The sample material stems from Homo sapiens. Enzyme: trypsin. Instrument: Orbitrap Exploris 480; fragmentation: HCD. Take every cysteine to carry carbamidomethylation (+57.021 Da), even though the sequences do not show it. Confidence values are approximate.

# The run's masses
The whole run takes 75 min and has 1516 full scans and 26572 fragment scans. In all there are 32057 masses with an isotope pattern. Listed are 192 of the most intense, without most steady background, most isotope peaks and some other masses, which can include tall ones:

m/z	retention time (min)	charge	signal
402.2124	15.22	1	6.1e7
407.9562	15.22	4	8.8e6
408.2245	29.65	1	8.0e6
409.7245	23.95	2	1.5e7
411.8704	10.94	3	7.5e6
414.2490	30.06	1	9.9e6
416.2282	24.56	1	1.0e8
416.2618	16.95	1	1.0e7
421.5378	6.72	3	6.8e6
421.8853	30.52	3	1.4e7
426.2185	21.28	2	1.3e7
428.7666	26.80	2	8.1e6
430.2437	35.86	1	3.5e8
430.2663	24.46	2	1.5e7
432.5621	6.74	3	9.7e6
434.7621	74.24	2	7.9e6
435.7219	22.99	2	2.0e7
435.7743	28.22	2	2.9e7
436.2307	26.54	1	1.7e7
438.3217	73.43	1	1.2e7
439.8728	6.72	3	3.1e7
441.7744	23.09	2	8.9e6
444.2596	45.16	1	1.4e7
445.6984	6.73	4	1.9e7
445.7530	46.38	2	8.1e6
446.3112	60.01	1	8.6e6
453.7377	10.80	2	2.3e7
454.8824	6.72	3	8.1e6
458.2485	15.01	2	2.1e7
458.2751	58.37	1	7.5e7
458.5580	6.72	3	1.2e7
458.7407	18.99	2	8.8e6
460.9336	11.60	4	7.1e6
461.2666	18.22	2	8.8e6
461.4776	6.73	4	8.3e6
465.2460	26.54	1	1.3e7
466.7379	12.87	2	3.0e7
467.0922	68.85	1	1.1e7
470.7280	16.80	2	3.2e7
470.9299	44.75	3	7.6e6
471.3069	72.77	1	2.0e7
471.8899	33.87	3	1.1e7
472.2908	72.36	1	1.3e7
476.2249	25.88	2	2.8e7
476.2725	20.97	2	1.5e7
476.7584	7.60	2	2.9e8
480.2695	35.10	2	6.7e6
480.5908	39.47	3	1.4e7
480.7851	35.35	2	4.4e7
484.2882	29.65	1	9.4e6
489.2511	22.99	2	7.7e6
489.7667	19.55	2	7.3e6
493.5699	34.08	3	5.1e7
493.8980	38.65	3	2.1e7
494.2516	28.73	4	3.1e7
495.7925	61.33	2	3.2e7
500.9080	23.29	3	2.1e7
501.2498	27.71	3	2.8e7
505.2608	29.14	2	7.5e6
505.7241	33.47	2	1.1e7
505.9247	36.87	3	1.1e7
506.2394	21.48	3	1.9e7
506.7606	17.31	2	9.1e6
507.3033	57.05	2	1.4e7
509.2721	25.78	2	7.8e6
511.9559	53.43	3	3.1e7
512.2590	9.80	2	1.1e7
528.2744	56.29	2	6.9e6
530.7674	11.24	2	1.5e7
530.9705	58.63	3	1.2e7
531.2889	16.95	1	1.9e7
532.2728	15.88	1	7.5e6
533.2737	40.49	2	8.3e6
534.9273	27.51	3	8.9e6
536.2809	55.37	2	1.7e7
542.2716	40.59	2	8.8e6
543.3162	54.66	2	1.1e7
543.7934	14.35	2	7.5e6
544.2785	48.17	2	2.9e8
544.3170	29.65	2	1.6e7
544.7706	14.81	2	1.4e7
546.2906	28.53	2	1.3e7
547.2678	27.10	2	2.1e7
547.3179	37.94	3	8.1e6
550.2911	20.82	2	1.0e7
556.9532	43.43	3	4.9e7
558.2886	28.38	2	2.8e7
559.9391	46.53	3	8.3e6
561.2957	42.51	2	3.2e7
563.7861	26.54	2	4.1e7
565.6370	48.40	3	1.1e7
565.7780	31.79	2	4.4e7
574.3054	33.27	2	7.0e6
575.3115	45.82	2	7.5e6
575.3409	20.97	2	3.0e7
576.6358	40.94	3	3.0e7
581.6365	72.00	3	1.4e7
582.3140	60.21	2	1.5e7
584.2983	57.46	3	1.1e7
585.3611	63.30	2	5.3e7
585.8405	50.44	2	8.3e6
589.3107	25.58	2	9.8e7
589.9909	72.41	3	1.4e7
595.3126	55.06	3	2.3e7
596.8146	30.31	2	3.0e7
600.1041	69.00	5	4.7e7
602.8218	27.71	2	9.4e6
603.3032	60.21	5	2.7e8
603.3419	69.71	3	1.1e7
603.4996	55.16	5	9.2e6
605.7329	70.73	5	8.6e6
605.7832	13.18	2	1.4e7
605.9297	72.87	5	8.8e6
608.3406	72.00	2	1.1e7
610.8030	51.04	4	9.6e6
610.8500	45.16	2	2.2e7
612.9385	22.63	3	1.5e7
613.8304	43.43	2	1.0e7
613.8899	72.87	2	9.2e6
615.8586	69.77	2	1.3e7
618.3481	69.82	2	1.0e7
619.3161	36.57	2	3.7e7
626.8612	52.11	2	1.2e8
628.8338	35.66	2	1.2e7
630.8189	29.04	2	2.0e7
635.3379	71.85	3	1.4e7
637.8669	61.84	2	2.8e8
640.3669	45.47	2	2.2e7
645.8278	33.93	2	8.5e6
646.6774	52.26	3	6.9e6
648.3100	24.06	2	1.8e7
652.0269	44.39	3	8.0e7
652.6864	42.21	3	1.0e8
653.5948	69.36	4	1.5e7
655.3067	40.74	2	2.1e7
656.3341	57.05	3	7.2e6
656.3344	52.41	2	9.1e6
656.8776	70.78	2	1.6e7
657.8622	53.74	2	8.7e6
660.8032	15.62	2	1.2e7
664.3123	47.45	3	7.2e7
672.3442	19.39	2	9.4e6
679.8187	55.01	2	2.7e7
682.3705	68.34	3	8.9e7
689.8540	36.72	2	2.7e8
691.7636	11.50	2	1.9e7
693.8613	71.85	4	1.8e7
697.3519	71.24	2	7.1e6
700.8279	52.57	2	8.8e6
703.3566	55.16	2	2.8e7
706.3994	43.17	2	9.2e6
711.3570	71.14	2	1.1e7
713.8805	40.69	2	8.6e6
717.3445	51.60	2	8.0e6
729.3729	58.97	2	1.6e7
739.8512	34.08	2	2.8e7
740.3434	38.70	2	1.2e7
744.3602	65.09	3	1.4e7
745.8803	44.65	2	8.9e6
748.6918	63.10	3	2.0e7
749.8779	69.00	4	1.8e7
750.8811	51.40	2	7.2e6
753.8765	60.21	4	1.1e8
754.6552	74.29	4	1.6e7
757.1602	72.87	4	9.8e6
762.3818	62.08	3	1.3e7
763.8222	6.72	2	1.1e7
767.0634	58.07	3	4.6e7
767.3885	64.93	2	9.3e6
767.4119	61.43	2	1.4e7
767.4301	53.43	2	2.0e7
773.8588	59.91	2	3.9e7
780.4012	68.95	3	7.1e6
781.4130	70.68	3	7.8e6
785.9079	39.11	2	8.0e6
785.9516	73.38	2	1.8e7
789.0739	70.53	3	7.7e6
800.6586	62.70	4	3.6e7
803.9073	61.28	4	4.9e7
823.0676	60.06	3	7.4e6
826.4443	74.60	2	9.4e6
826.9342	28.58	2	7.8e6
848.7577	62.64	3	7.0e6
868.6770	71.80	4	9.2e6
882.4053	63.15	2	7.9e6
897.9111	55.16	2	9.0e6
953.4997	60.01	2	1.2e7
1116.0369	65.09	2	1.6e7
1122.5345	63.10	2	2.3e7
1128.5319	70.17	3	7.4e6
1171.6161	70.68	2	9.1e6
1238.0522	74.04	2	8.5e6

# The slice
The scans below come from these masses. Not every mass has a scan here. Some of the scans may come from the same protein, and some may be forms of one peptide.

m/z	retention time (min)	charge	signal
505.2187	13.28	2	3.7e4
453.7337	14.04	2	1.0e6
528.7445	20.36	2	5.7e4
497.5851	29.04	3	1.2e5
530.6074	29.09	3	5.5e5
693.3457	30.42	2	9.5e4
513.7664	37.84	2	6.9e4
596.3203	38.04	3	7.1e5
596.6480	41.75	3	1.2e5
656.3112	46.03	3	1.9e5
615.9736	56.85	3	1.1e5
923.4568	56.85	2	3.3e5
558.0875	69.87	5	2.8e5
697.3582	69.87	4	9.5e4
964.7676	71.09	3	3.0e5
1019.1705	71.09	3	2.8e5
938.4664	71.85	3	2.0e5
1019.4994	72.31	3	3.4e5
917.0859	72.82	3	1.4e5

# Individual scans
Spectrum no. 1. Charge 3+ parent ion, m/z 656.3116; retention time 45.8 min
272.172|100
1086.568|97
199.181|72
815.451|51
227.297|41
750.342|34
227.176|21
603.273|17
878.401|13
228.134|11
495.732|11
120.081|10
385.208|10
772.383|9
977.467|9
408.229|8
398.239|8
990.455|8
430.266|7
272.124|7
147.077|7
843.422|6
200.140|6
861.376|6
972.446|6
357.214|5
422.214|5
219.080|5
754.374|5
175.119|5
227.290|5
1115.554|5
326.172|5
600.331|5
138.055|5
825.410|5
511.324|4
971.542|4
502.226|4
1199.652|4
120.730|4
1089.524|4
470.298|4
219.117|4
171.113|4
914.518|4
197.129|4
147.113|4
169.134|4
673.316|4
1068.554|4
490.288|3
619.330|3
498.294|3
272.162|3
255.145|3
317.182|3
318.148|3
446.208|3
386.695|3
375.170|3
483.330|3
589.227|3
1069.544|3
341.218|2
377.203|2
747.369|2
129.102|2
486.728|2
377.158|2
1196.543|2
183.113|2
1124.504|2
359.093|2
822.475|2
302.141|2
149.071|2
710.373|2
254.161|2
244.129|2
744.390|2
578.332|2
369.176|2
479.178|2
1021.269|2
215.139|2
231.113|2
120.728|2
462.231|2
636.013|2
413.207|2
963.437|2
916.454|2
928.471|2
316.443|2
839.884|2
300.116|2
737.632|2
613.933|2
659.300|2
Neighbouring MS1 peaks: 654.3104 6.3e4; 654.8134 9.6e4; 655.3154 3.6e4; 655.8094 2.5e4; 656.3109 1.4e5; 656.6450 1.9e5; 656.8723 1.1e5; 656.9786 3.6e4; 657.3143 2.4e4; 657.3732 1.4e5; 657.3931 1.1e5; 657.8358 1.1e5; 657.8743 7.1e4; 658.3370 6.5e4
Hits:
1. IGTDGTQVAM(+15.99)VQFTDDPR [0.99]
Marked peaks: 175.119 -> y1; 272.172 -> y2; 502.226 -> y4; 603.273 -> y5; 302.141 -> y5^2+; 750.342 -> y6; 878.401 -> y7; 977.467 -> y8; 1124.504 -> y9; 171.113 -> b2; 272.162 -> b3; 673.316 -> b7; 772.383 -> b8; 843.422 -> b9; 990.455 -> b10; 1089.524 -> b11; 254.161 -> y2-H2O; 255.145 -> y2-NH3; 861.376 -> y7-NH3; 369.176 -> b4-H2O; 754.374 -> b8-H2O; 825.410 -> b9-H2O; 972.446 -> b10-H2O; 744.390 -> a8; 318.148 -> internal-VAM(+15.99); 375.170 -> internal-M(+15.99)VQ; 446.208 -> internal-QVAM(+15.99); 479.178 -> internal-FTDD; 120.081 -> F immonium
Likely co-fragmented peptide: IIDGVPVEITEK (2+), giving 147.113 -> y1; 227.176 -> b2; 377.203 -> y3; 490.288 -> y4; 498.294 -> b5; 619.330 -> y5; 815.451 -> y7; 914.518 -> y8; 971.542 -> y9; 1086.568 -> y10; 1199.652 -> y11

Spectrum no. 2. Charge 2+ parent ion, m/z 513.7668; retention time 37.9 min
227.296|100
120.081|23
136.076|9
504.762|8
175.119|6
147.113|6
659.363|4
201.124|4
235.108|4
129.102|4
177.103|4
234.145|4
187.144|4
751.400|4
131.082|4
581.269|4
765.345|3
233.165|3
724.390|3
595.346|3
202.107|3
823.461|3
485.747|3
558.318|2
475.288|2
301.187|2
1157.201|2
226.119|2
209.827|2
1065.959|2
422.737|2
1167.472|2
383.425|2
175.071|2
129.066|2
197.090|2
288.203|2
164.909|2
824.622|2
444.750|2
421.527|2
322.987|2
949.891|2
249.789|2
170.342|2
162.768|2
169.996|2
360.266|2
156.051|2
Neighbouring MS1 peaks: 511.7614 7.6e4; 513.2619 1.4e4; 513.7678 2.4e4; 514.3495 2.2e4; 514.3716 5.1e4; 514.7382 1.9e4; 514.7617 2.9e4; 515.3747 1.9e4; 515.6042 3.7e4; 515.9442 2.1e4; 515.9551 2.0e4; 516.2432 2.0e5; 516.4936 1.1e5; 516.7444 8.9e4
Hits:
1. QFFEIQSK [0.65]
Marked peaks: 147.113 -> y1; 234.145 -> y2; 475.288 -> y4; 751.400 -> y6; 129.102 -> y1-H2O; 504.762 -> prec-H2O^2+; 120.081 -> F immonium

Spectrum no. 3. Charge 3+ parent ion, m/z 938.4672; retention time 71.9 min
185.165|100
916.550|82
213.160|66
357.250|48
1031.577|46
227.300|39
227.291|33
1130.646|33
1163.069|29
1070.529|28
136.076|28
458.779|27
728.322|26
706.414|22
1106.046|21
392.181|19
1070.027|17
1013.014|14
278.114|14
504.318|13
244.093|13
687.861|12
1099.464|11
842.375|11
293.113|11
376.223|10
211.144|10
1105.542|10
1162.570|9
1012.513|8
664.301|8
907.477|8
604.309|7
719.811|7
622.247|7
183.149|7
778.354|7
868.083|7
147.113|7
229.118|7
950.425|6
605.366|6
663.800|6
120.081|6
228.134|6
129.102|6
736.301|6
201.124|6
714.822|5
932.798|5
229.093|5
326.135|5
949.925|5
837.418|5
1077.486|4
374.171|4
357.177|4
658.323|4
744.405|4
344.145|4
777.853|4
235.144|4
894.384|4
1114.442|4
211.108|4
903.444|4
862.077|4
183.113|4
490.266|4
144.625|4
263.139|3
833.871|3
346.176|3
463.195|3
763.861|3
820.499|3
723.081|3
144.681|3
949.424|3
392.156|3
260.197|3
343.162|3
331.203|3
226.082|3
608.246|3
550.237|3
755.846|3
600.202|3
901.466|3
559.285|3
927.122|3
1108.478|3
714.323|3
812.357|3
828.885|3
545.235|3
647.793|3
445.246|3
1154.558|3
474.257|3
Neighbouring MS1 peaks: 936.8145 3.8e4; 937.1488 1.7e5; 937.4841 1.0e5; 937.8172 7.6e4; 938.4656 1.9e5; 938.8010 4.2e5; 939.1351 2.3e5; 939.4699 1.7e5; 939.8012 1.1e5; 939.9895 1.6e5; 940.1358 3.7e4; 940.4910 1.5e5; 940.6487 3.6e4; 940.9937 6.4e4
Hits:
1. IVYNNADGTEINEVEVDPITTFPLK with a sodium ion in place of a proton (+21.982 Da) (unlocalised) [0.90]
Marked peaks: 147.113 -> y1; 260.197 -> y2; 357.250 -> y3; 504.318 -> y4; 605.366 -> y5; 706.414 -> y6; 916.550 -> y8; 458.779 -> y8^2+; 1031.577 -> y9; 1130.646 -> y10; 744.405 -> y13^2+; 1012.513 -> y18^2+; 1070.027 -> y19^2+; 1105.542 -> y20^2+; 1162.570 -> y21^2+; 213.160 -> b2; 376.223 -> b3; 490.266 -> b4; 604.309 -> b5; 1099.464 -> b10; 129.102 -> y1-H2O; 658.323 -> b6-NH3; 185.165 -> a2; 932.798 -> prec-NH3^3+; 183.149 -> internal-PI-CO; 201.124 -> internal-EV-CO; 211.108 -> internal-EV-H2O; 211.144 -> internal-PI; 226.082 -> internal-NE-H2O; 228.134 -> internal-IN; 229.093 -> internal-NN; 229.118 -> internal-EV; 235.144 -> internal-VY-CO; 244.093 -> internal-NE; 263.139 -> internal-VY; 278.114 -> internal-YN; 326.135 -> internal-EVD-H2O; 343.162 -> internal-NEV; 344.145 -> internal-EVD; 346.176 -> internal-TFP; 357.177 -> internal-INE; 392.156 -> internal-YNN; 463.195 -> internal-YNNA; 120.081 -> F immonium; 136.076 -> Y immonium; 1013.014 -> y18^2+ isotope; 1070.529 -> y19^2+ isotope; 1106.046 -> y20^2+ isotope

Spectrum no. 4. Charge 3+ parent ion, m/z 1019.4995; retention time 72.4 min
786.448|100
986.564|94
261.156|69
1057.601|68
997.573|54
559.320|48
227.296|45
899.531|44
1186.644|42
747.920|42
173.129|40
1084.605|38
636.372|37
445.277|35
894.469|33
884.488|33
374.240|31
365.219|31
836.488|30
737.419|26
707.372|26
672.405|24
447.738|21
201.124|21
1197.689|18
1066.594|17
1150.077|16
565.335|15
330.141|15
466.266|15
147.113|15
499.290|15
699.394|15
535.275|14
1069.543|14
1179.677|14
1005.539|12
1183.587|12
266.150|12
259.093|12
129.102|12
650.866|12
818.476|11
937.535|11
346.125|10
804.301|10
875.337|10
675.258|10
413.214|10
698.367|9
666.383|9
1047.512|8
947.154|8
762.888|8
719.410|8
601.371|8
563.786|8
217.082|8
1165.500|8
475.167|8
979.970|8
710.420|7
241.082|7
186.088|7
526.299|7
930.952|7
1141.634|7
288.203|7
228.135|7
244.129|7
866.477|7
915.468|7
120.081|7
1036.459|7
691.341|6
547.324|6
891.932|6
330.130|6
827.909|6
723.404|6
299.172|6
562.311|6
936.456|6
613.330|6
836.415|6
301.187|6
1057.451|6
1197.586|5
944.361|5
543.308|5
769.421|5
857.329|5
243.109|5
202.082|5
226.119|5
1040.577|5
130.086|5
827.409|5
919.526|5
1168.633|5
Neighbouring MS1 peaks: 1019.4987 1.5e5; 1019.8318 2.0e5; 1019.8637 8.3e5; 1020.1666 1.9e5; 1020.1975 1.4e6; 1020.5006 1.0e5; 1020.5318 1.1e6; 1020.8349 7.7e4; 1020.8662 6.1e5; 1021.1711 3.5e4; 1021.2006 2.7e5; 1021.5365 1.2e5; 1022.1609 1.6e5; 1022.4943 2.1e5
Hits:
1. ELEQVCN(+0.98)PIISGLYQGAGGPGPGGFGAQGPK [0.30]
2. ELEQ(+0.98)VCNPIISGLYQGAGGPGPGGFGAQGPK [0.20]
3. ELEQVCNPIISGLYQ(+0.98)GAGGPGPGGFGAQGPK [0.05]
The peaks do not settle the modification site.
Marked peaks, assuming the first: 147.113 -> y1; 301.187 -> y3; 915.468 -> y10; 1069.543 -> y12; 535.275 -> y12^2+; 563.786 -> y13^2+; 1183.587 -> y14; 1197.586 -> b10; 129.102 -> y1-H2O; 130.086 -> y1-NH3; 857.329 -> b7-NH3; 120.081 -> F immonium

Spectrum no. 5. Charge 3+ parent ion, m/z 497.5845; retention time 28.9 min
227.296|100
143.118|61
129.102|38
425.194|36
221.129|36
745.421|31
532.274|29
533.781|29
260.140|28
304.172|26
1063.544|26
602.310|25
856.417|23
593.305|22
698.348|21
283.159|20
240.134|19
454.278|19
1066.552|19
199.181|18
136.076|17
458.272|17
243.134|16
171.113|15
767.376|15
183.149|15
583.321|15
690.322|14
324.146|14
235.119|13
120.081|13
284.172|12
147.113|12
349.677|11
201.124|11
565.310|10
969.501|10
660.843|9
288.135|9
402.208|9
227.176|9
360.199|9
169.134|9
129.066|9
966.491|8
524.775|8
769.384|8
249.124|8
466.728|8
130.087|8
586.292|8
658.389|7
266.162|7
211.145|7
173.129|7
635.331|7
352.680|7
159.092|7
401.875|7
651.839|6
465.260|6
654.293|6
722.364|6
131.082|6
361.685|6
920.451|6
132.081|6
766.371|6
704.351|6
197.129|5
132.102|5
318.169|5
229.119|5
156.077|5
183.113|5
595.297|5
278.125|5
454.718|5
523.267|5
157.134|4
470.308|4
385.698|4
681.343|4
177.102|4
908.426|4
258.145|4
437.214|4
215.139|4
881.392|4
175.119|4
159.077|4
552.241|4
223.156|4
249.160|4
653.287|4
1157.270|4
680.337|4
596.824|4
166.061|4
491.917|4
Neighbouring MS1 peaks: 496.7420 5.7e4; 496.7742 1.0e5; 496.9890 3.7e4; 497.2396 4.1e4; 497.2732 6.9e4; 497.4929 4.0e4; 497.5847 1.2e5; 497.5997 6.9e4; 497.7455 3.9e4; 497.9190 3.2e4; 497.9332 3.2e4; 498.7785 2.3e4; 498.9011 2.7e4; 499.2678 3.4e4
Hits:
1. TWHPLSADEGLHK [0.99]
Marked peaks: 147.113 -> y1; 284.172 -> y2; 454.278 -> y4; 583.321 -> y5; 698.348 -> y6; 349.677 -> y6^2+; 769.384 -> y7; 856.417 -> y8; 969.501 -> y9; 1066.552 -> y10; 533.781 -> y10^2+; 602.310 -> y11^2+; 401.875 -> y11^3+; 288.135 -> b2; 425.194 -> b3; 635.331 -> b5; 318.169 -> b5^2+; 722.364 -> b6; 361.685 -> b6^2+; 908.426 -> b8; 454.718 -> b8^2+; 129.102 -> y1-H2O; 130.087 -> y1-NH3; 266.162 -> y2-H2O; 565.310 -> y5-H2O; 283.159 -> y5-H2O^2+; 680.337 -> y6-H2O; 524.775 -> y10-H2O^2+; 593.305 -> y11-H2O^2+; 704.351 -> b6-H2O; 352.680 -> b6-H2O^2+; 260.140 -> a2; 437.214 -> internal-EGLH; 159.092 -> W immonium; 402.208 -> y11^3+ isotope

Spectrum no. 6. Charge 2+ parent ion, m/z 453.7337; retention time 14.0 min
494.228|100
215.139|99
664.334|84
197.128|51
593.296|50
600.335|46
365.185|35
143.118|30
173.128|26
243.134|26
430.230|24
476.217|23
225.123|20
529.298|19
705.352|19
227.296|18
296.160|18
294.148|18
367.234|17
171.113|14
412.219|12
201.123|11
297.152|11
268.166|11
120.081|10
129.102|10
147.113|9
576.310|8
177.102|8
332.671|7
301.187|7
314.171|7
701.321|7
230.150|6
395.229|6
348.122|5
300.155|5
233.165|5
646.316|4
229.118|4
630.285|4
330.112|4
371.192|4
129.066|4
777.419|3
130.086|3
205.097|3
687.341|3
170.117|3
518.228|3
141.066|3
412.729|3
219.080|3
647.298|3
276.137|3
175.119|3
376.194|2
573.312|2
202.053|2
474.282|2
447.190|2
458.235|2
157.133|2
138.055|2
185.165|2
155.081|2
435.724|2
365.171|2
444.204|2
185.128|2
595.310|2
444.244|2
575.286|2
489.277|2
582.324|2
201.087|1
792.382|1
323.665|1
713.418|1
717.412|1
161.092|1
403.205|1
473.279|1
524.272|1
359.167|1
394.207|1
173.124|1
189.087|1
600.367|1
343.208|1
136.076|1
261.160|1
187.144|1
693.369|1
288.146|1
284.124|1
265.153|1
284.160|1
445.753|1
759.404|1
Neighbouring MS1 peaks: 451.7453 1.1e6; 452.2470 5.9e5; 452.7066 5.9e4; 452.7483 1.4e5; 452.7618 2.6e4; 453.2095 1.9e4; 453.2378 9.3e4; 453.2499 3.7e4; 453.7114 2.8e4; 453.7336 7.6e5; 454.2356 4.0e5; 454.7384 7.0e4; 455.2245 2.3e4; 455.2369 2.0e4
Hits:
1. ELAVEAM(+15.99)K [0.99]
Marked peaks: 147.113 -> y1; 294.148 -> y2; 365.185 -> y3; 494.228 -> y4; 593.296 -> y5; 297.152 -> y5^2+; 664.334 -> y6; 332.671 -> y6^2+; 777.419 -> y7; 243.134 -> b2; 314.171 -> b3; 129.102 -> y1-H2O; 130.086 -> y1-NH3; 230.150 -> y2-CH4SO; 276.137 -> y2-H2O; 301.187 -> y3-CH4SO; 430.230 -> y4-CH4SO; 476.217 -> y4-H2O; 529.298 -> y5-CH4SO; 575.286 -> y5-H2O; 265.153 -> y5-CH4SO^2+; 288.146 -> y5-H2O^2+; 600.335 -> y6-CH4SO; 323.665 -> y6-H2O^2+; 713.418 -> y7-CH4SO; 759.404 -> y7-H2O; 225.123 -> b2-H2O; 296.160 -> b3-H2O; 395.229 -> b4-H2O; 524.272 -> b5-H2O; 595.310 -> b6-H2O; 215.139 -> a2; 143.118 -> internal-AV-CO; 157.133 -> internal-LA-CO; 171.113 -> internal-AV; 185.128 -> internal-LA; 201.087 -> internal-EA; 201.123 -> internal-VE-CO; 219.080 -> internal-AM(+15.99); 229.118 -> internal-VE; 300.155 -> internal-AVE; 330.112 -> internal-EAM(+15.99)-H2O; 348.122 -> internal-EAM(+15.99); 371.192 -> internal-AVEA; 447.190 -> internal-VEAM(+15.99)

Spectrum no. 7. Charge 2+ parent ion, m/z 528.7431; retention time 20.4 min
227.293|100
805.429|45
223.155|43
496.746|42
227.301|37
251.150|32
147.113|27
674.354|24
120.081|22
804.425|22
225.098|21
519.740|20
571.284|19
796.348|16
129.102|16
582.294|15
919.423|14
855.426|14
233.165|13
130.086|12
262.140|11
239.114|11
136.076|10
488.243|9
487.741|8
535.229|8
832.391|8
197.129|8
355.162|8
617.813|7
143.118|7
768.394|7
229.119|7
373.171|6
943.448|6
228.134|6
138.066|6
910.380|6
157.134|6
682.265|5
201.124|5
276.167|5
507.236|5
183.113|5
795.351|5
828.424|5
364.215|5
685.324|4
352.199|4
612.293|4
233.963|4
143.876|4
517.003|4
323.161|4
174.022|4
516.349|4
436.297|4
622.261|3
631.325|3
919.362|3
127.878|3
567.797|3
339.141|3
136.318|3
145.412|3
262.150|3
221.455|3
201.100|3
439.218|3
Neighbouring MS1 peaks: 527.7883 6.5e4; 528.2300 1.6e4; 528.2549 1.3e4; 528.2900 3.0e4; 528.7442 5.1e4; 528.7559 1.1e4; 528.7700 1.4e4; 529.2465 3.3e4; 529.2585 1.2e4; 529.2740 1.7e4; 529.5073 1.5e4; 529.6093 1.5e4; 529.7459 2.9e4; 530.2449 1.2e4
Hits:
1. HSFYM(+15.99)LDK [0.99]
Marked peaks: 147.113 -> y1; 262.140 -> y2; 685.324 -> y5; 832.391 -> y6; 919.423 -> y7; 225.098 -> b2; 535.229 -> b4; 682.265 -> b5; 795.351 -> b6; 910.380 -> b7; 129.102 -> y1-H2O; 130.086 -> y1-NH3; 768.394 -> y6-CH4SO; 855.426 -> y7-CH4SO; 507.236 -> a4; 496.746 -> prec-CH4SO^2+; 519.740 -> prec-H2O^2+; 120.081 -> F immonium; 136.076 -> Y immonium

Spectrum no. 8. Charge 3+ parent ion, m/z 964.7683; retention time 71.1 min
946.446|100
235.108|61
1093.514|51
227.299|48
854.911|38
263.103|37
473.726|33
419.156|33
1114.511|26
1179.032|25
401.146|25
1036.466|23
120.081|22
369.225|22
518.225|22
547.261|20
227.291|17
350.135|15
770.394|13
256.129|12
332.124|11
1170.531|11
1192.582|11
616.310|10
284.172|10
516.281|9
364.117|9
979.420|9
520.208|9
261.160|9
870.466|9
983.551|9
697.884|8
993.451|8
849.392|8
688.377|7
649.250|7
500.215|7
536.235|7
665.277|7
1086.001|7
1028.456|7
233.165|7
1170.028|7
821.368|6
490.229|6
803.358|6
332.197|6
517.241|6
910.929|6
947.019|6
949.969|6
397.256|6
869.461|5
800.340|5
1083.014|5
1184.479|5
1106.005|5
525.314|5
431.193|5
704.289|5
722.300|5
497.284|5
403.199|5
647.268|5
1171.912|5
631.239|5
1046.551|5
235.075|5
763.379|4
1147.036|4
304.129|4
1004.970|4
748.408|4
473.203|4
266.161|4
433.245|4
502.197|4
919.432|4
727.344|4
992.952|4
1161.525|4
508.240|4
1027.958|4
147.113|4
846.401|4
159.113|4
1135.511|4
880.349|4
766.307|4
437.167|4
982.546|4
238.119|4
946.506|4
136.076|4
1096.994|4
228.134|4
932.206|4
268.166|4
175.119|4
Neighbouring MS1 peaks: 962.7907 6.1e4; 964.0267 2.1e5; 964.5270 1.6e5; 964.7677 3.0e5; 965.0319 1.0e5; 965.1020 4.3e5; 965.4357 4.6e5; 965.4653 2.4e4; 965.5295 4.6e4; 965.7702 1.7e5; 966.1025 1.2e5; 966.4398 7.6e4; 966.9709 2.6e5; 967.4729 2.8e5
Hits:
1. DFSSVEGVSM(+15.99)EPGTFNVFPCYQ(+0.98)LHK [0.55]
Marked peaks: 147.113 -> y1; 284.172 -> y2; 397.256 -> y3; 849.392 -> y6; 946.446 -> y7; 473.726 -> y7^2+; 1093.514 -> y8; 547.261 -> y8^2+; 1192.582 -> y9; 727.344 -> y11^2+; 854.911 -> y14^2+; 919.432 -> y15^2+; 992.952 -> y16^2+; 1036.466 -> y17^2+; 1086.001 -> y18^2+; 1114.511 -> y19^2+; 1179.032 -> y20^2+; 263.103 -> b2; 350.135 -> b3; 437.167 -> b4; 536.235 -> b5; 665.277 -> b6; 722.300 -> b7; 821.368 -> b8; 1184.479 -> b11; 266.161 -> y2-H2O; 846.401 -> y14-NH3^2+; 1027.958 -> y17-NH3^2+; 1106.005 -> y19-NH3^2+; 1147.036 -> y20-CH4SO^2+; 1170.028 -> y20-H2O^2+; 332.124 -> b3-H2O; 419.156 -> b4-H2O; 518.225 -> b5-H2O; 647.268 -> b6-H2O; 704.289 -> b7-H2O; 803.358 -> b8-H2O; 235.108 -> a2; 508.240 -> a5; 235.075 -> internal-SM(+15.99); 238.119 -> internal-PGT-H2O; 256.129 -> internal-PGT; 364.117 -> internal-SM(+15.99)E; 403.199 -> internal-PGTF; 517.241 -> internal-PGTFN; 616.310 -> internal-PGTFNV; 800.340 -> internal-PCYQ(+0.98)LH; 120.081 -> F immonium; 136.076 -> Y immonium; 993.451 -> y16^2+ isotope; 1028.456 -> y17-NH3^2+ isotope; 1170.531 -> y20-H2O^2+ isotope

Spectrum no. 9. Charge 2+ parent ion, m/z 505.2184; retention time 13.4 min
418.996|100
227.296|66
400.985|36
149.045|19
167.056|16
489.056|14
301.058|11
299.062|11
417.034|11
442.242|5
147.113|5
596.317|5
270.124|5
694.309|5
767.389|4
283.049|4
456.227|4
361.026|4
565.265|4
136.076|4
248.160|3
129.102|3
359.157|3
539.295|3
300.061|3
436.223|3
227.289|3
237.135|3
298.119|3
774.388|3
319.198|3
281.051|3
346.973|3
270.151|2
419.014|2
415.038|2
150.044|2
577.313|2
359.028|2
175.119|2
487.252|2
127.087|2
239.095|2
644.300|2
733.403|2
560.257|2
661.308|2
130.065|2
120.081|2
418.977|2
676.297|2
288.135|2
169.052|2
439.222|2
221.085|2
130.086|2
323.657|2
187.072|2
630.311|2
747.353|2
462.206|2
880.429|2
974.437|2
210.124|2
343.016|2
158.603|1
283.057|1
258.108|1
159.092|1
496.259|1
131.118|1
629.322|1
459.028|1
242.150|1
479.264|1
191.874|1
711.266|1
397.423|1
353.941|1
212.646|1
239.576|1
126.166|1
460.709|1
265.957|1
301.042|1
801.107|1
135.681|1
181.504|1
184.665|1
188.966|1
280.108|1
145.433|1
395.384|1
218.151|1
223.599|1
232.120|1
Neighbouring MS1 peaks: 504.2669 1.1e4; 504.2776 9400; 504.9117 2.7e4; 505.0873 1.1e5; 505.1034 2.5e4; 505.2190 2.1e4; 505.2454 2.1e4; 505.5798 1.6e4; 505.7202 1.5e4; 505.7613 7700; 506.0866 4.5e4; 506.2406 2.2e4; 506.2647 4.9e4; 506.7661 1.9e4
Hits:
1. EWEEAM(+15.99)AK [0.90]
Marked peaks: 147.113 -> y1; 218.151 -> y2; 436.223 -> y4; 565.265 -> y5; 694.309 -> y6; 129.102 -> y1-H2O; 130.086 -> y1-NH3; 630.311 -> y6-CH4SO; 676.297 -> y6-H2O; 298.119 -> b2-H2O; 288.135 -> a2; 159.092 -> W immonium

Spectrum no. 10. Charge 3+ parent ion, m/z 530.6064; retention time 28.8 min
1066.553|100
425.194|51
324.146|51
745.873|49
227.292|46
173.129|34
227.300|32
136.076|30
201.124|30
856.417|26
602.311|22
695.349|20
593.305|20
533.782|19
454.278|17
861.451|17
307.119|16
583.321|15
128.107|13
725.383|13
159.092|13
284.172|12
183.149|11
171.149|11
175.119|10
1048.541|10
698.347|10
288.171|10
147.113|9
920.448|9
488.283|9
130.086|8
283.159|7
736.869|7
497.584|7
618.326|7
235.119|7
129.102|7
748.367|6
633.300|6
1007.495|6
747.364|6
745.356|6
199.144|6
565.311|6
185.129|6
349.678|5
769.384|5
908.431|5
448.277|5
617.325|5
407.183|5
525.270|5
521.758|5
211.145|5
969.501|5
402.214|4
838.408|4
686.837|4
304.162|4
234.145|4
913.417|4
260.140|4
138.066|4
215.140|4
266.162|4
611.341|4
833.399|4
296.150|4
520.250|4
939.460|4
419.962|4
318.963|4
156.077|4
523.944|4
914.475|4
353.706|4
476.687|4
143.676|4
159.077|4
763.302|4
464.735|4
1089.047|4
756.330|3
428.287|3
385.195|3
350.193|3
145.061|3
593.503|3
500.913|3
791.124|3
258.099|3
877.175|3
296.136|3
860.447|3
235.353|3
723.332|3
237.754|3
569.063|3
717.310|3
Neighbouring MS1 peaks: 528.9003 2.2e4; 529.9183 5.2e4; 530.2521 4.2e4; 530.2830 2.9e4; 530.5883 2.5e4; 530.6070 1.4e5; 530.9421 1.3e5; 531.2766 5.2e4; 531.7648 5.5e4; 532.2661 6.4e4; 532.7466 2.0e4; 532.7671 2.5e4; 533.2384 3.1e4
Compared with scan 5, the neutral mass is about 99.07 Da heavier. Shared peaks include scan 5's y6, y6^2+, y7, y8, y9, y10, y10^2+ and y11^2+. Shifted by that mass: scan 5's b8 to 1007.495 (b9 here).
Hits:
1. VTWHPLSADEGLHK [0.99]
Marked peaks: 147.113 -> y1; 284.172 -> y2; 454.278 -> y4; 583.321 -> y5; 698.347 -> y6; 349.678 -> y6^2+; 769.384 -> y7; 385.195 -> y7^2+; 856.417 -> y8; 969.501 -> y9; 1066.553 -> y10; 533.782 -> y10^2+; 602.311 -> y11^2+; 695.349 -> y12^2+; 745.873 -> y13^2+; 497.584 -> y13^3+; 201.124 -> b2; 1007.495 -> b9; 129.102 -> y1-H2O; 130.086 -> y1-NH3; 266.162 -> y2-H2O; 565.311 -> y5-H2O; 283.159 -> y5-H2O^2+; 838.408 -> y8-H2O; 1048.541 -> y10-H2O; 525.270 -> y10-NH3^2+; 593.305 -> y11-H2O^2+; 686.837 -> y12-NH3^2+; 736.869 -> y13-H2O^2+; 402.214 -> b7-H2O^2+; 173.129 -> a2; 159.077 -> internal-SA; 183.149 -> internal-PL-CO; 211.145 -> internal-PL; 235.119 -> internal-HP; 296.150 -> internal-WH-CO; 324.146 -> internal-WH; 407.183 -> internal-TWH-H2O; 425.194 -> internal-TWH; 159.092 -> W immonium

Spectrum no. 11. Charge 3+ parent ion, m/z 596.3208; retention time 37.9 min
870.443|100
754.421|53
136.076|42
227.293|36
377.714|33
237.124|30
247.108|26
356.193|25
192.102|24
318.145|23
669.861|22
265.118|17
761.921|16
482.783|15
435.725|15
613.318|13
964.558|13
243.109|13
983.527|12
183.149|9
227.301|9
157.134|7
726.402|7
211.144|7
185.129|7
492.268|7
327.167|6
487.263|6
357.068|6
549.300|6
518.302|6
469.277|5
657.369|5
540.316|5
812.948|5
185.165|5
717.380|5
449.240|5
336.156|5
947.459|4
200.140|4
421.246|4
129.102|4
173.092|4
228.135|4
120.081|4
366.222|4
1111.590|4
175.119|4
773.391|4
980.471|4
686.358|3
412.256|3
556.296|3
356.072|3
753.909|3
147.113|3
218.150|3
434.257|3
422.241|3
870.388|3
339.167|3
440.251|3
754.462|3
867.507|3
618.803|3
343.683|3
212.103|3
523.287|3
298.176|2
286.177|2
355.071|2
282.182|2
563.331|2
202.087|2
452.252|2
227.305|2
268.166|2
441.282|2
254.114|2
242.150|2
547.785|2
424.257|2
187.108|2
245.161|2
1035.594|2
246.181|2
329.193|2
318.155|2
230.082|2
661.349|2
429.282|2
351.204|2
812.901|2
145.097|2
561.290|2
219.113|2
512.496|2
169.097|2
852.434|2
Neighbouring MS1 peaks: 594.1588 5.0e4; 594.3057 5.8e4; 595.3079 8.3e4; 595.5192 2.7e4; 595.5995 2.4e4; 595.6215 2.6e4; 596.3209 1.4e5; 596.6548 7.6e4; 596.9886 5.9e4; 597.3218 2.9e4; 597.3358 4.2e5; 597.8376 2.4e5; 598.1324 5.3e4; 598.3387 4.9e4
Hits:
1. YTAILNQIPSHSSSIR [0.99]
Marked peaks: 175.119 -> y1; 549.300 -> y5; 686.358 -> y6; 343.683 -> y6^2+; 773.391 -> y7; 870.443 -> y8; 435.725 -> y8^2+; 983.527 -> y9; 492.268 -> y9^2+; 1111.590 -> y10; 556.296 -> y10^2+; 613.318 -> y11^2+; 669.861 -> y12^2+; 726.402 -> y13^2+; 761.921 -> y14^2+; 265.118 -> b2; 336.156 -> b3; 449.240 -> b4; 852.434 -> y8-H2O; 547.785 -> y10-NH3^2+; 661.349 -> y12-NH3^2+; 247.108 -> b2-H2O; 318.145 -> b3-H2O; 237.124 -> a2; 421.246 -> a4; 145.097 -> internal-TA-CO; 157.134 -> internal-AI-CO; 173.092 -> internal-TA; 183.149 -> internal-IP-CO; 185.129 -> internal-AI; 200.140 -> internal-LN-CO; 211.144 -> internal-IP; 228.135 -> internal-LN; 242.150 -> internal-QI; 243.109 -> internal-NQ; 268.166 -> internal-TAI-H2O; 286.177 -> internal-TAI; 298.176 -> internal-IPS; 356.193 -> internal-LNQ; 412.256 -> internal-AILN; 469.277 -> internal-ILNQ; 136.076 -> Y immonium

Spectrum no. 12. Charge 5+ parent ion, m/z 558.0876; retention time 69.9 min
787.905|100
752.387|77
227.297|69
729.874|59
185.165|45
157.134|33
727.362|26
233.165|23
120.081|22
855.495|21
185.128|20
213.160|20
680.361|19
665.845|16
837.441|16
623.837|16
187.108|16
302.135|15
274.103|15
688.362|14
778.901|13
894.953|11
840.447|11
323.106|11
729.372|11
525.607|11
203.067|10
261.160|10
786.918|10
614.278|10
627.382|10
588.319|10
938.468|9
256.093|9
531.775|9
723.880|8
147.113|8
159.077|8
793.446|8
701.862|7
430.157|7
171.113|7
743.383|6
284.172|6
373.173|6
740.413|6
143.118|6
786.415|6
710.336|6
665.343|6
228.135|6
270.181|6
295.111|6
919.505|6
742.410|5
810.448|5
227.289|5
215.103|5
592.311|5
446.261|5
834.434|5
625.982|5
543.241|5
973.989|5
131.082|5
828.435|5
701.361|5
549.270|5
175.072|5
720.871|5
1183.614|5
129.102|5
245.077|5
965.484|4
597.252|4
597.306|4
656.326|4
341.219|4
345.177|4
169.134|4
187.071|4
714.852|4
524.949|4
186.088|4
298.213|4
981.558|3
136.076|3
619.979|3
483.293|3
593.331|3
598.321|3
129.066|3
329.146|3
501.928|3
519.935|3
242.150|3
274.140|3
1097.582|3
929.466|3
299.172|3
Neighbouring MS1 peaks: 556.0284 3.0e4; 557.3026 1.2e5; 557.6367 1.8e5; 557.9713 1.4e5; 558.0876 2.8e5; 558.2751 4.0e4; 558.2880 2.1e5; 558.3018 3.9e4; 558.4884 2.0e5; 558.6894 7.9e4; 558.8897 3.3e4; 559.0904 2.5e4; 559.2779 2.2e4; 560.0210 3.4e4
Hits:
1. ALINADELASDVAGAEALLDRHQEHK [0.99]
Marked peaks: 147.113 -> y1; 284.172 -> y2; 834.434 -> y6; 531.775 -> y8^2+; 588.319 -> y9^2+; 623.837 -> y10^2+; 688.362 -> y11^2+; 723.880 -> y12^2+; 752.387 -> y13^2+; 501.928 -> y13^3+; 787.905 -> y14^2+; 525.607 -> y14^3+; 837.441 -> y15^2+; 894.953 -> y16^2+; 938.468 -> y17^2+; 625.982 -> y17^3+; 973.989 -> y18^2+; 185.128 -> b2; 298.213 -> b3; 483.293 -> b5; 598.321 -> b6; 727.362 -> b7; 840.447 -> b8; 129.102 -> y1-H2O; 743.383 -> y13-H2O^2+; 778.901 -> y14-H2O^2+; 828.435 -> y15-H2O^2+; 929.466 -> y17-H2O^2+; 965.484 -> y18-NH3^2+; 710.336 -> b7-NH3; 157.134 -> a2; 129.066 -> internal-AG; 131.082 -> internal-AS-CO; 143.118 -> internal-VA-CO; 159.077 -> internal-AS; 171.113 -> internal-VA; 175.072 -> internal-SD-CO; 186.088 -> internal-NA; 187.071 -> internal-AD; 187.108 -> internal-DV-CO; 203.067 -> internal-SD; 215.103 -> internal-DV; 228.135 -> internal-IN; 245.077 -> internal-DE; 256.093 -> internal-ASD-H2O; 274.103 -> internal-ASD; 299.172 -> internal-INA; 302.135 -> internal-SDV; 329.146 -> internal-AGAE; 341.219 -> internal-LIN; 373.173 -> internal-ASDV; 430.157 -> internal-NADE

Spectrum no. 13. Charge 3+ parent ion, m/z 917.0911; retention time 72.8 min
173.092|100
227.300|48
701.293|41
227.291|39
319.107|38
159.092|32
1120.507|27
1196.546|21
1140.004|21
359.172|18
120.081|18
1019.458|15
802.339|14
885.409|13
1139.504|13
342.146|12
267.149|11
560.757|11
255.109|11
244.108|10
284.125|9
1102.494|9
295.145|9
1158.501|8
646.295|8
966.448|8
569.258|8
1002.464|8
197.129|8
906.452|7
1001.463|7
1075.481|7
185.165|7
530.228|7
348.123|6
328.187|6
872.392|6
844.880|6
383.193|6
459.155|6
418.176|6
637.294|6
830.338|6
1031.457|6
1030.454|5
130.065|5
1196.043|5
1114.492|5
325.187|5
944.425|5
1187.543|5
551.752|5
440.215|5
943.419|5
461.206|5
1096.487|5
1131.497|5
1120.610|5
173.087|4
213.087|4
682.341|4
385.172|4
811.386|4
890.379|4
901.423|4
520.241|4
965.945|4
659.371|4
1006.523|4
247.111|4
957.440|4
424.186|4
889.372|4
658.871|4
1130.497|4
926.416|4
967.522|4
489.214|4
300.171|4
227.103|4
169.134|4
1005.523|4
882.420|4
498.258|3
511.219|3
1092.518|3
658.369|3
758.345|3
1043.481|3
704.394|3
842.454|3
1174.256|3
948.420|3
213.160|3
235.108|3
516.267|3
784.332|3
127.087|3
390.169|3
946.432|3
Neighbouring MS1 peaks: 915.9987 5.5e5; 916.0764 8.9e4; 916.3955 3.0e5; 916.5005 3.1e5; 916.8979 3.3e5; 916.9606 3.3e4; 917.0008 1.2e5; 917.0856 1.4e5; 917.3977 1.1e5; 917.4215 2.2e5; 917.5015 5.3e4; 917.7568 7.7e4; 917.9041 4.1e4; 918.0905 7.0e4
Hits:
1. APHPDQPEFTPVQDELEAM(+15.99)ELWGP [0.90]
Marked peaks: 173.092 -> y2; 359.172 -> y3; 948.420 -> y8; 646.295 -> b6; 872.392 -> b8; 1019.458 -> b9; 1120.507 -> b10; 560.757 -> b10^2+; 844.880 -> b15^2+; 901.423 -> b16^2+; 965.945 -> b17^2+; 1001.463 -> b18^2+; 1139.504 -> b20^2+; 1196.043 -> b21^2+; 1043.481 -> y9-H2O; 1102.494 -> b10-H2O; 551.752 -> b10-H2O^2+; 957.440 -> b17-NH3^2+; 1130.497 -> b20-H2O^2+; 1092.518 -> a10; 325.187 -> internal-PVQ; 348.123 -> internal-EAM(+15.99); 390.169 -> internal-M(+15.99)EL; 440.215 -> internal-PVQD; 461.206 -> internal-LEAM(+15.99); 569.258 -> internal-PVQDE; 682.341 -> internal-PVQDEL; 120.081 -> F immonium; 159.092 -> W immonium; 966.448 -> b17^2+ isotope; 1140.004 -> b20^2+ isotope

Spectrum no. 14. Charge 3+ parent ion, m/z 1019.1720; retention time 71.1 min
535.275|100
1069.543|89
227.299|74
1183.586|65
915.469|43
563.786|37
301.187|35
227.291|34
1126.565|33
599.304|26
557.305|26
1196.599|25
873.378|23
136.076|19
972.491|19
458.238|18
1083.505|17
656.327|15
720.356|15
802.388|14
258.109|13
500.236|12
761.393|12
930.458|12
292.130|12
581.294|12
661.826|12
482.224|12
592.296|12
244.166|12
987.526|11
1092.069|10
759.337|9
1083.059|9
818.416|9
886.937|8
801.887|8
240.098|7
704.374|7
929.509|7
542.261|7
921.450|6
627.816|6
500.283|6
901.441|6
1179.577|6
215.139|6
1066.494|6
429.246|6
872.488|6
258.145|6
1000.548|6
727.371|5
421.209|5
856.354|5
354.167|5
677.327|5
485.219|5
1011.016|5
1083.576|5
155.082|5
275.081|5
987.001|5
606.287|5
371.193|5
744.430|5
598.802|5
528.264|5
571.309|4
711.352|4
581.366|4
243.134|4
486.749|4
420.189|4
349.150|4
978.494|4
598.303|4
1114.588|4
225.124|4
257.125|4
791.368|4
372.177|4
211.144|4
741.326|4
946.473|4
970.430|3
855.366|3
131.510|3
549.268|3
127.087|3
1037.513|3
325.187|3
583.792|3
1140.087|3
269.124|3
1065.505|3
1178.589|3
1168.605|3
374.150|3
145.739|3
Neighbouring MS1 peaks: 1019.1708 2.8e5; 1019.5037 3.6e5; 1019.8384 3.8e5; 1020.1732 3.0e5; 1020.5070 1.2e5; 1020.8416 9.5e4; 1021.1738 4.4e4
Hits:
1. ELEQVCNPIISGLYQGAGGPGPGGFGAQGPK [0.99]
Marked peaks: 244.166 -> y2; 301.187 -> y3; 429.246 -> y4; 500.283 -> y5; 557.305 -> y6; 704.374 -> y7; 761.393 -> y8; 818.416 -> y9; 915.469 -> y10; 458.238 -> y10^2+; 972.491 -> y11; 486.749 -> y11^2+; 1069.543 -> y12; 535.275 -> y12^2+; 1126.565 -> y13; 563.786 -> y13^2+; 1183.586 -> y14; 592.296 -> y14^2+; 627.816 -> y15^2+; 656.327 -> y16^2+; 720.356 -> y17^2+; 801.887 -> y18^2+; 886.937 -> y20^2+; 930.458 -> y21^2+; 987.001 -> y22^2+; 1092.069 -> y24^2+; 243.134 -> b2; 372.177 -> b3; 500.236 -> b4; 599.304 -> b5; 759.337 -> b6; 873.378 -> b7; 970.430 -> b8; 1196.599 -> b10; 921.450 -> y21-H2O^2+; 978.494 -> y22-NH3^2+; 1083.059 -> y24-H2O^2+; 1140.087 -> y25-H2O^2+; 225.124 -> b2-H2O; 354.167 -> b3-H2O; 482.224 -> b4-H2O; 581.294 -> b5-H2O; 741.326 -> b6-H2O; 855.366 -> b7-H2O; 856.354 -> b7-NH3; 1065.505 -> b9-H2O; 1066.494 -> b9-NH3; 1178.589 -> b10-H2O; 1179.577 -> b10-NH3; 215.139 -> a2; 571.309 -> a5; 1168.605 -> a10; 127.087 -> internal-GP-CO; 155.082 -> internal-GP; 211.144 -> internal-PI; 240.098 -> internal-EQ-H2O; 257.125 -> internal-QGA; 258.109 -> internal-EQ; 258.145 -> internal-ISG; 269.124 -> internal-GGPG; 275.081 -> internal-CN; 292.130 -> internal-YQ; 325.187 -> internal-NPI; 349.150 -> internal-YQG; 371.193 -> internal-LEQ; 374.150 -> internal-VCN; 420.189 -> internal-YQGA; 421.209 -> internal-SGLY; 485.219 -> internal-CNPI; 581.366 -> internal-PIISGL; 136.076 -> Y immonium; 802.388 -> y18^2+ isotope

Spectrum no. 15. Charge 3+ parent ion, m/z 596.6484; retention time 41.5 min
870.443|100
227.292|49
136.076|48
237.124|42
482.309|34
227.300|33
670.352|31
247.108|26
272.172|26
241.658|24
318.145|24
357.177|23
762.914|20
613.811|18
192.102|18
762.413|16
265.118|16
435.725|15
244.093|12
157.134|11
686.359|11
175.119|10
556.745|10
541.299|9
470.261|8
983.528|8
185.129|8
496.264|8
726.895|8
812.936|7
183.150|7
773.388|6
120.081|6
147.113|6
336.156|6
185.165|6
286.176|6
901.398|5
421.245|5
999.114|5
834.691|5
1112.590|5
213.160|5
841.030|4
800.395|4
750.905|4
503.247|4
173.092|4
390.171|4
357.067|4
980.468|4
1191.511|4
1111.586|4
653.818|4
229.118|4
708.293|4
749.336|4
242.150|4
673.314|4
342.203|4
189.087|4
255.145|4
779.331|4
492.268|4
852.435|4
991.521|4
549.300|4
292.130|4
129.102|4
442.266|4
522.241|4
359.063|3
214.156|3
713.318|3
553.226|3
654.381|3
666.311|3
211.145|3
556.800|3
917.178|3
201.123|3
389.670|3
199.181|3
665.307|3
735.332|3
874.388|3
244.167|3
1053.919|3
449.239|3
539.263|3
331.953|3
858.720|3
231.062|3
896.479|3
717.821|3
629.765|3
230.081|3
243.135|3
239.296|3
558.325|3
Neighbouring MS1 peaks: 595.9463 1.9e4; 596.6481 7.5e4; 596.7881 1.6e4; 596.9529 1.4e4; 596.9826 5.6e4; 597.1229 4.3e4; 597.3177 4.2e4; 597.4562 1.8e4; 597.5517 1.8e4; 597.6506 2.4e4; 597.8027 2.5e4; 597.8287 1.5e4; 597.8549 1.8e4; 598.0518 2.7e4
Against scan 11, this peptide measures about 0.98 Da heavier. Recurring here: that scan's y5, y6, y7, y8, y8^2+, y9, y9^2+ and y10. Moved by the same mass, divided by the ion's charge: scan 11's y11^2+ to 613.811, y12^2+ to 670.352, y13^2+ to 726.895, y14^2+ to 762.413.
Hits:
1. YTAILN(+0.98)QIPSHSSSIR [0.95]
Marked peaks: 175.119 -> y1; 549.300 -> y5; 686.359 -> y6; 773.388 -> y7; 870.443 -> y8; 435.725 -> y8^2+; 983.528 -> y9; 492.268 -> y9^2+; 1111.586 -> y10; 613.811 -> y11^2+; 670.352 -> y12^2+; 726.895 -> y13^2+; 762.413 -> y14^2+; 812.936 -> y15^2+; 265.118 -> b2; 336.156 -> b3; 449.239 -> b4; 852.435 -> y8-H2O; 247.108 -> b2-H2O; 318.145 -> b3-H2O; 237.124 -> a2; 421.245 -> a4; 157.134 -> internal-AI-CO; 173.092 -> internal-TA; 183.150 -> internal-IP-CO; 185.129 -> internal-AI; 201.123 -> internal-SI; 211.145 -> internal-IP; 214.156 -> internal-QI-CO; 229.118 -> internal-LN(+0.98); 242.150 -> internal-QI; 244.093 -> internal-N(+0.98)Q; 286.176 -> internal-TAI; 342.203 -> internal-ILN(+0.98); 357.177 -> internal-LN(+0.98)Q; 470.261 -> internal-ILN(+0.98)Q; 136.076 -> Y immonium; 762.914 -> y14^2+ isotope; 1112.590 -> y10 isotope

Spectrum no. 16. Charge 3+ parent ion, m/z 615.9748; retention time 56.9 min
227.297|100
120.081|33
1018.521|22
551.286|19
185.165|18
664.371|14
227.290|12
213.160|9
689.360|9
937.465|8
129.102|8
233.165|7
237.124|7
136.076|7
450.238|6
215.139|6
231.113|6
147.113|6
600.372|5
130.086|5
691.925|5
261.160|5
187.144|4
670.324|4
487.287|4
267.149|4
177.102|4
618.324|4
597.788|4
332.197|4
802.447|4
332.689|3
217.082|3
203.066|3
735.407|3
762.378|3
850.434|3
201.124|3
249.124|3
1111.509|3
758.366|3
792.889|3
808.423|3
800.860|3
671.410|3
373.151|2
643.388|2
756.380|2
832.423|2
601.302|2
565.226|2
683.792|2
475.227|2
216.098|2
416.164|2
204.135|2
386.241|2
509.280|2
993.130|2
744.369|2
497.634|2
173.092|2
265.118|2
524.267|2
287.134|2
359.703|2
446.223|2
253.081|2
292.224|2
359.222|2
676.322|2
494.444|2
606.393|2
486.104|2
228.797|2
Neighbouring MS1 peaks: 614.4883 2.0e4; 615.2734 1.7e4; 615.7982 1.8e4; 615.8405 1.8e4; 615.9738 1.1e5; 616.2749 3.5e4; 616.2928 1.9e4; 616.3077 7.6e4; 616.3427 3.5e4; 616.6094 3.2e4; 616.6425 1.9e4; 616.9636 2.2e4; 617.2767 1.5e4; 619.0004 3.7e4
Hits:
1. IFASQASGFSDALTGM(+15.99)VK [0.99]
Marked peaks: 147.113 -> y1; 450.238 -> y4; 551.286 -> y5; 664.371 -> y6; 332.689 -> y6^2+; 735.407 -> y7; 850.434 -> y8; 937.465 -> y9; 261.160 -> b2; 332.197 -> b3; 618.324 -> b6; 762.378 -> b8; 1111.509 -> b11; 129.102 -> y1-H2O; 130.086 -> y1-NH3; 386.241 -> y4-CH4SO; 487.287 -> y5-CH4SO; 600.372 -> y6-CH4SO; 671.410 -> y7-CH4SO; 832.423 -> y8-H2O; 601.302 -> b6-NH3; 744.369 -> b8-H2O; 233.165 -> a2; 216.098 -> internal-ASG; 287.134 -> internal-ASQ; 120.081 -> F immonium

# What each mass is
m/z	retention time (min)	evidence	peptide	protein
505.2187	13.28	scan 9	EWEEAM(+15.99)AK	LMO7
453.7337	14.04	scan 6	ELAVEAM(+15.99)K	FBLIM1
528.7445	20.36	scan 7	HSFYM(+15.99)LDK	ITGA1
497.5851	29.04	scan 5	TWHPLSADEGLHK	COL14A1
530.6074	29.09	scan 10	VTWHPLSADEGLHK	COL14A1
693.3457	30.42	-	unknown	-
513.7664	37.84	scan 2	QFFEIQSK (uncertain)	OPTN, if the peptide is right
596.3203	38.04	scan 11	YTAILNQIPSHSSSIR	COL14A1
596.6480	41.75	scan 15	YTAILN(+0.98)QIPSHSSSIR	COL14A1
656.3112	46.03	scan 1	IGTDGTQVAM(+15.99)VQFTDDPR	COL14A1
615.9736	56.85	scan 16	IFASQASGFSDALTGM(+15.99)VK	COL14A1
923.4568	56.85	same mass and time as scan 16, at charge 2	IFASQASGFSDALTGM(+15.99)VK	COL14A1
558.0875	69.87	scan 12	ALINADELASDVAGAEALLDRHQEHK	SPTAN1
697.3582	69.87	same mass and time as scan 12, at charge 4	ALINADELASDVAGAEALLDRHQEHK	SPTAN1
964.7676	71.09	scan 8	DFSSVEGVSM(+15.99)EPGTFNVFPCYQ(+0.98)LHK (uncertain)	COL14A1, if the peptide is right
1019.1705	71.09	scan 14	ELEQVCNPIISGLYQGAGGPGPGGFGAQGPK	HSPA1A
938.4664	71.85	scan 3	IVYNNADGTEINEVEVDPITTFPLK plus a sodium ion in place of a proton (+21.982 Da), site not determined	COL14A1
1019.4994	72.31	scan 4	ELEQVCN(+0.98)PIISGLYQGAGGPGPGGFGAQGPK (only a guess)	HSPA1A, if the peptide is right
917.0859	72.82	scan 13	APHPDQPEFTPVQDELEAM(+15.99)ELWGP	COL14A1

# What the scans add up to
- Scans 1, 3, 5, 10, 11, 13, 15 and 16: 7 peptides of Collagen alpha-1(XIV) chain (COL14A1, Q05707). These scans cover residues 567-591, 642-655, 899-916, 1065-1082, 1635-1650 and 1771-1794 of its 1796 residues. Scan 8 may belong here too.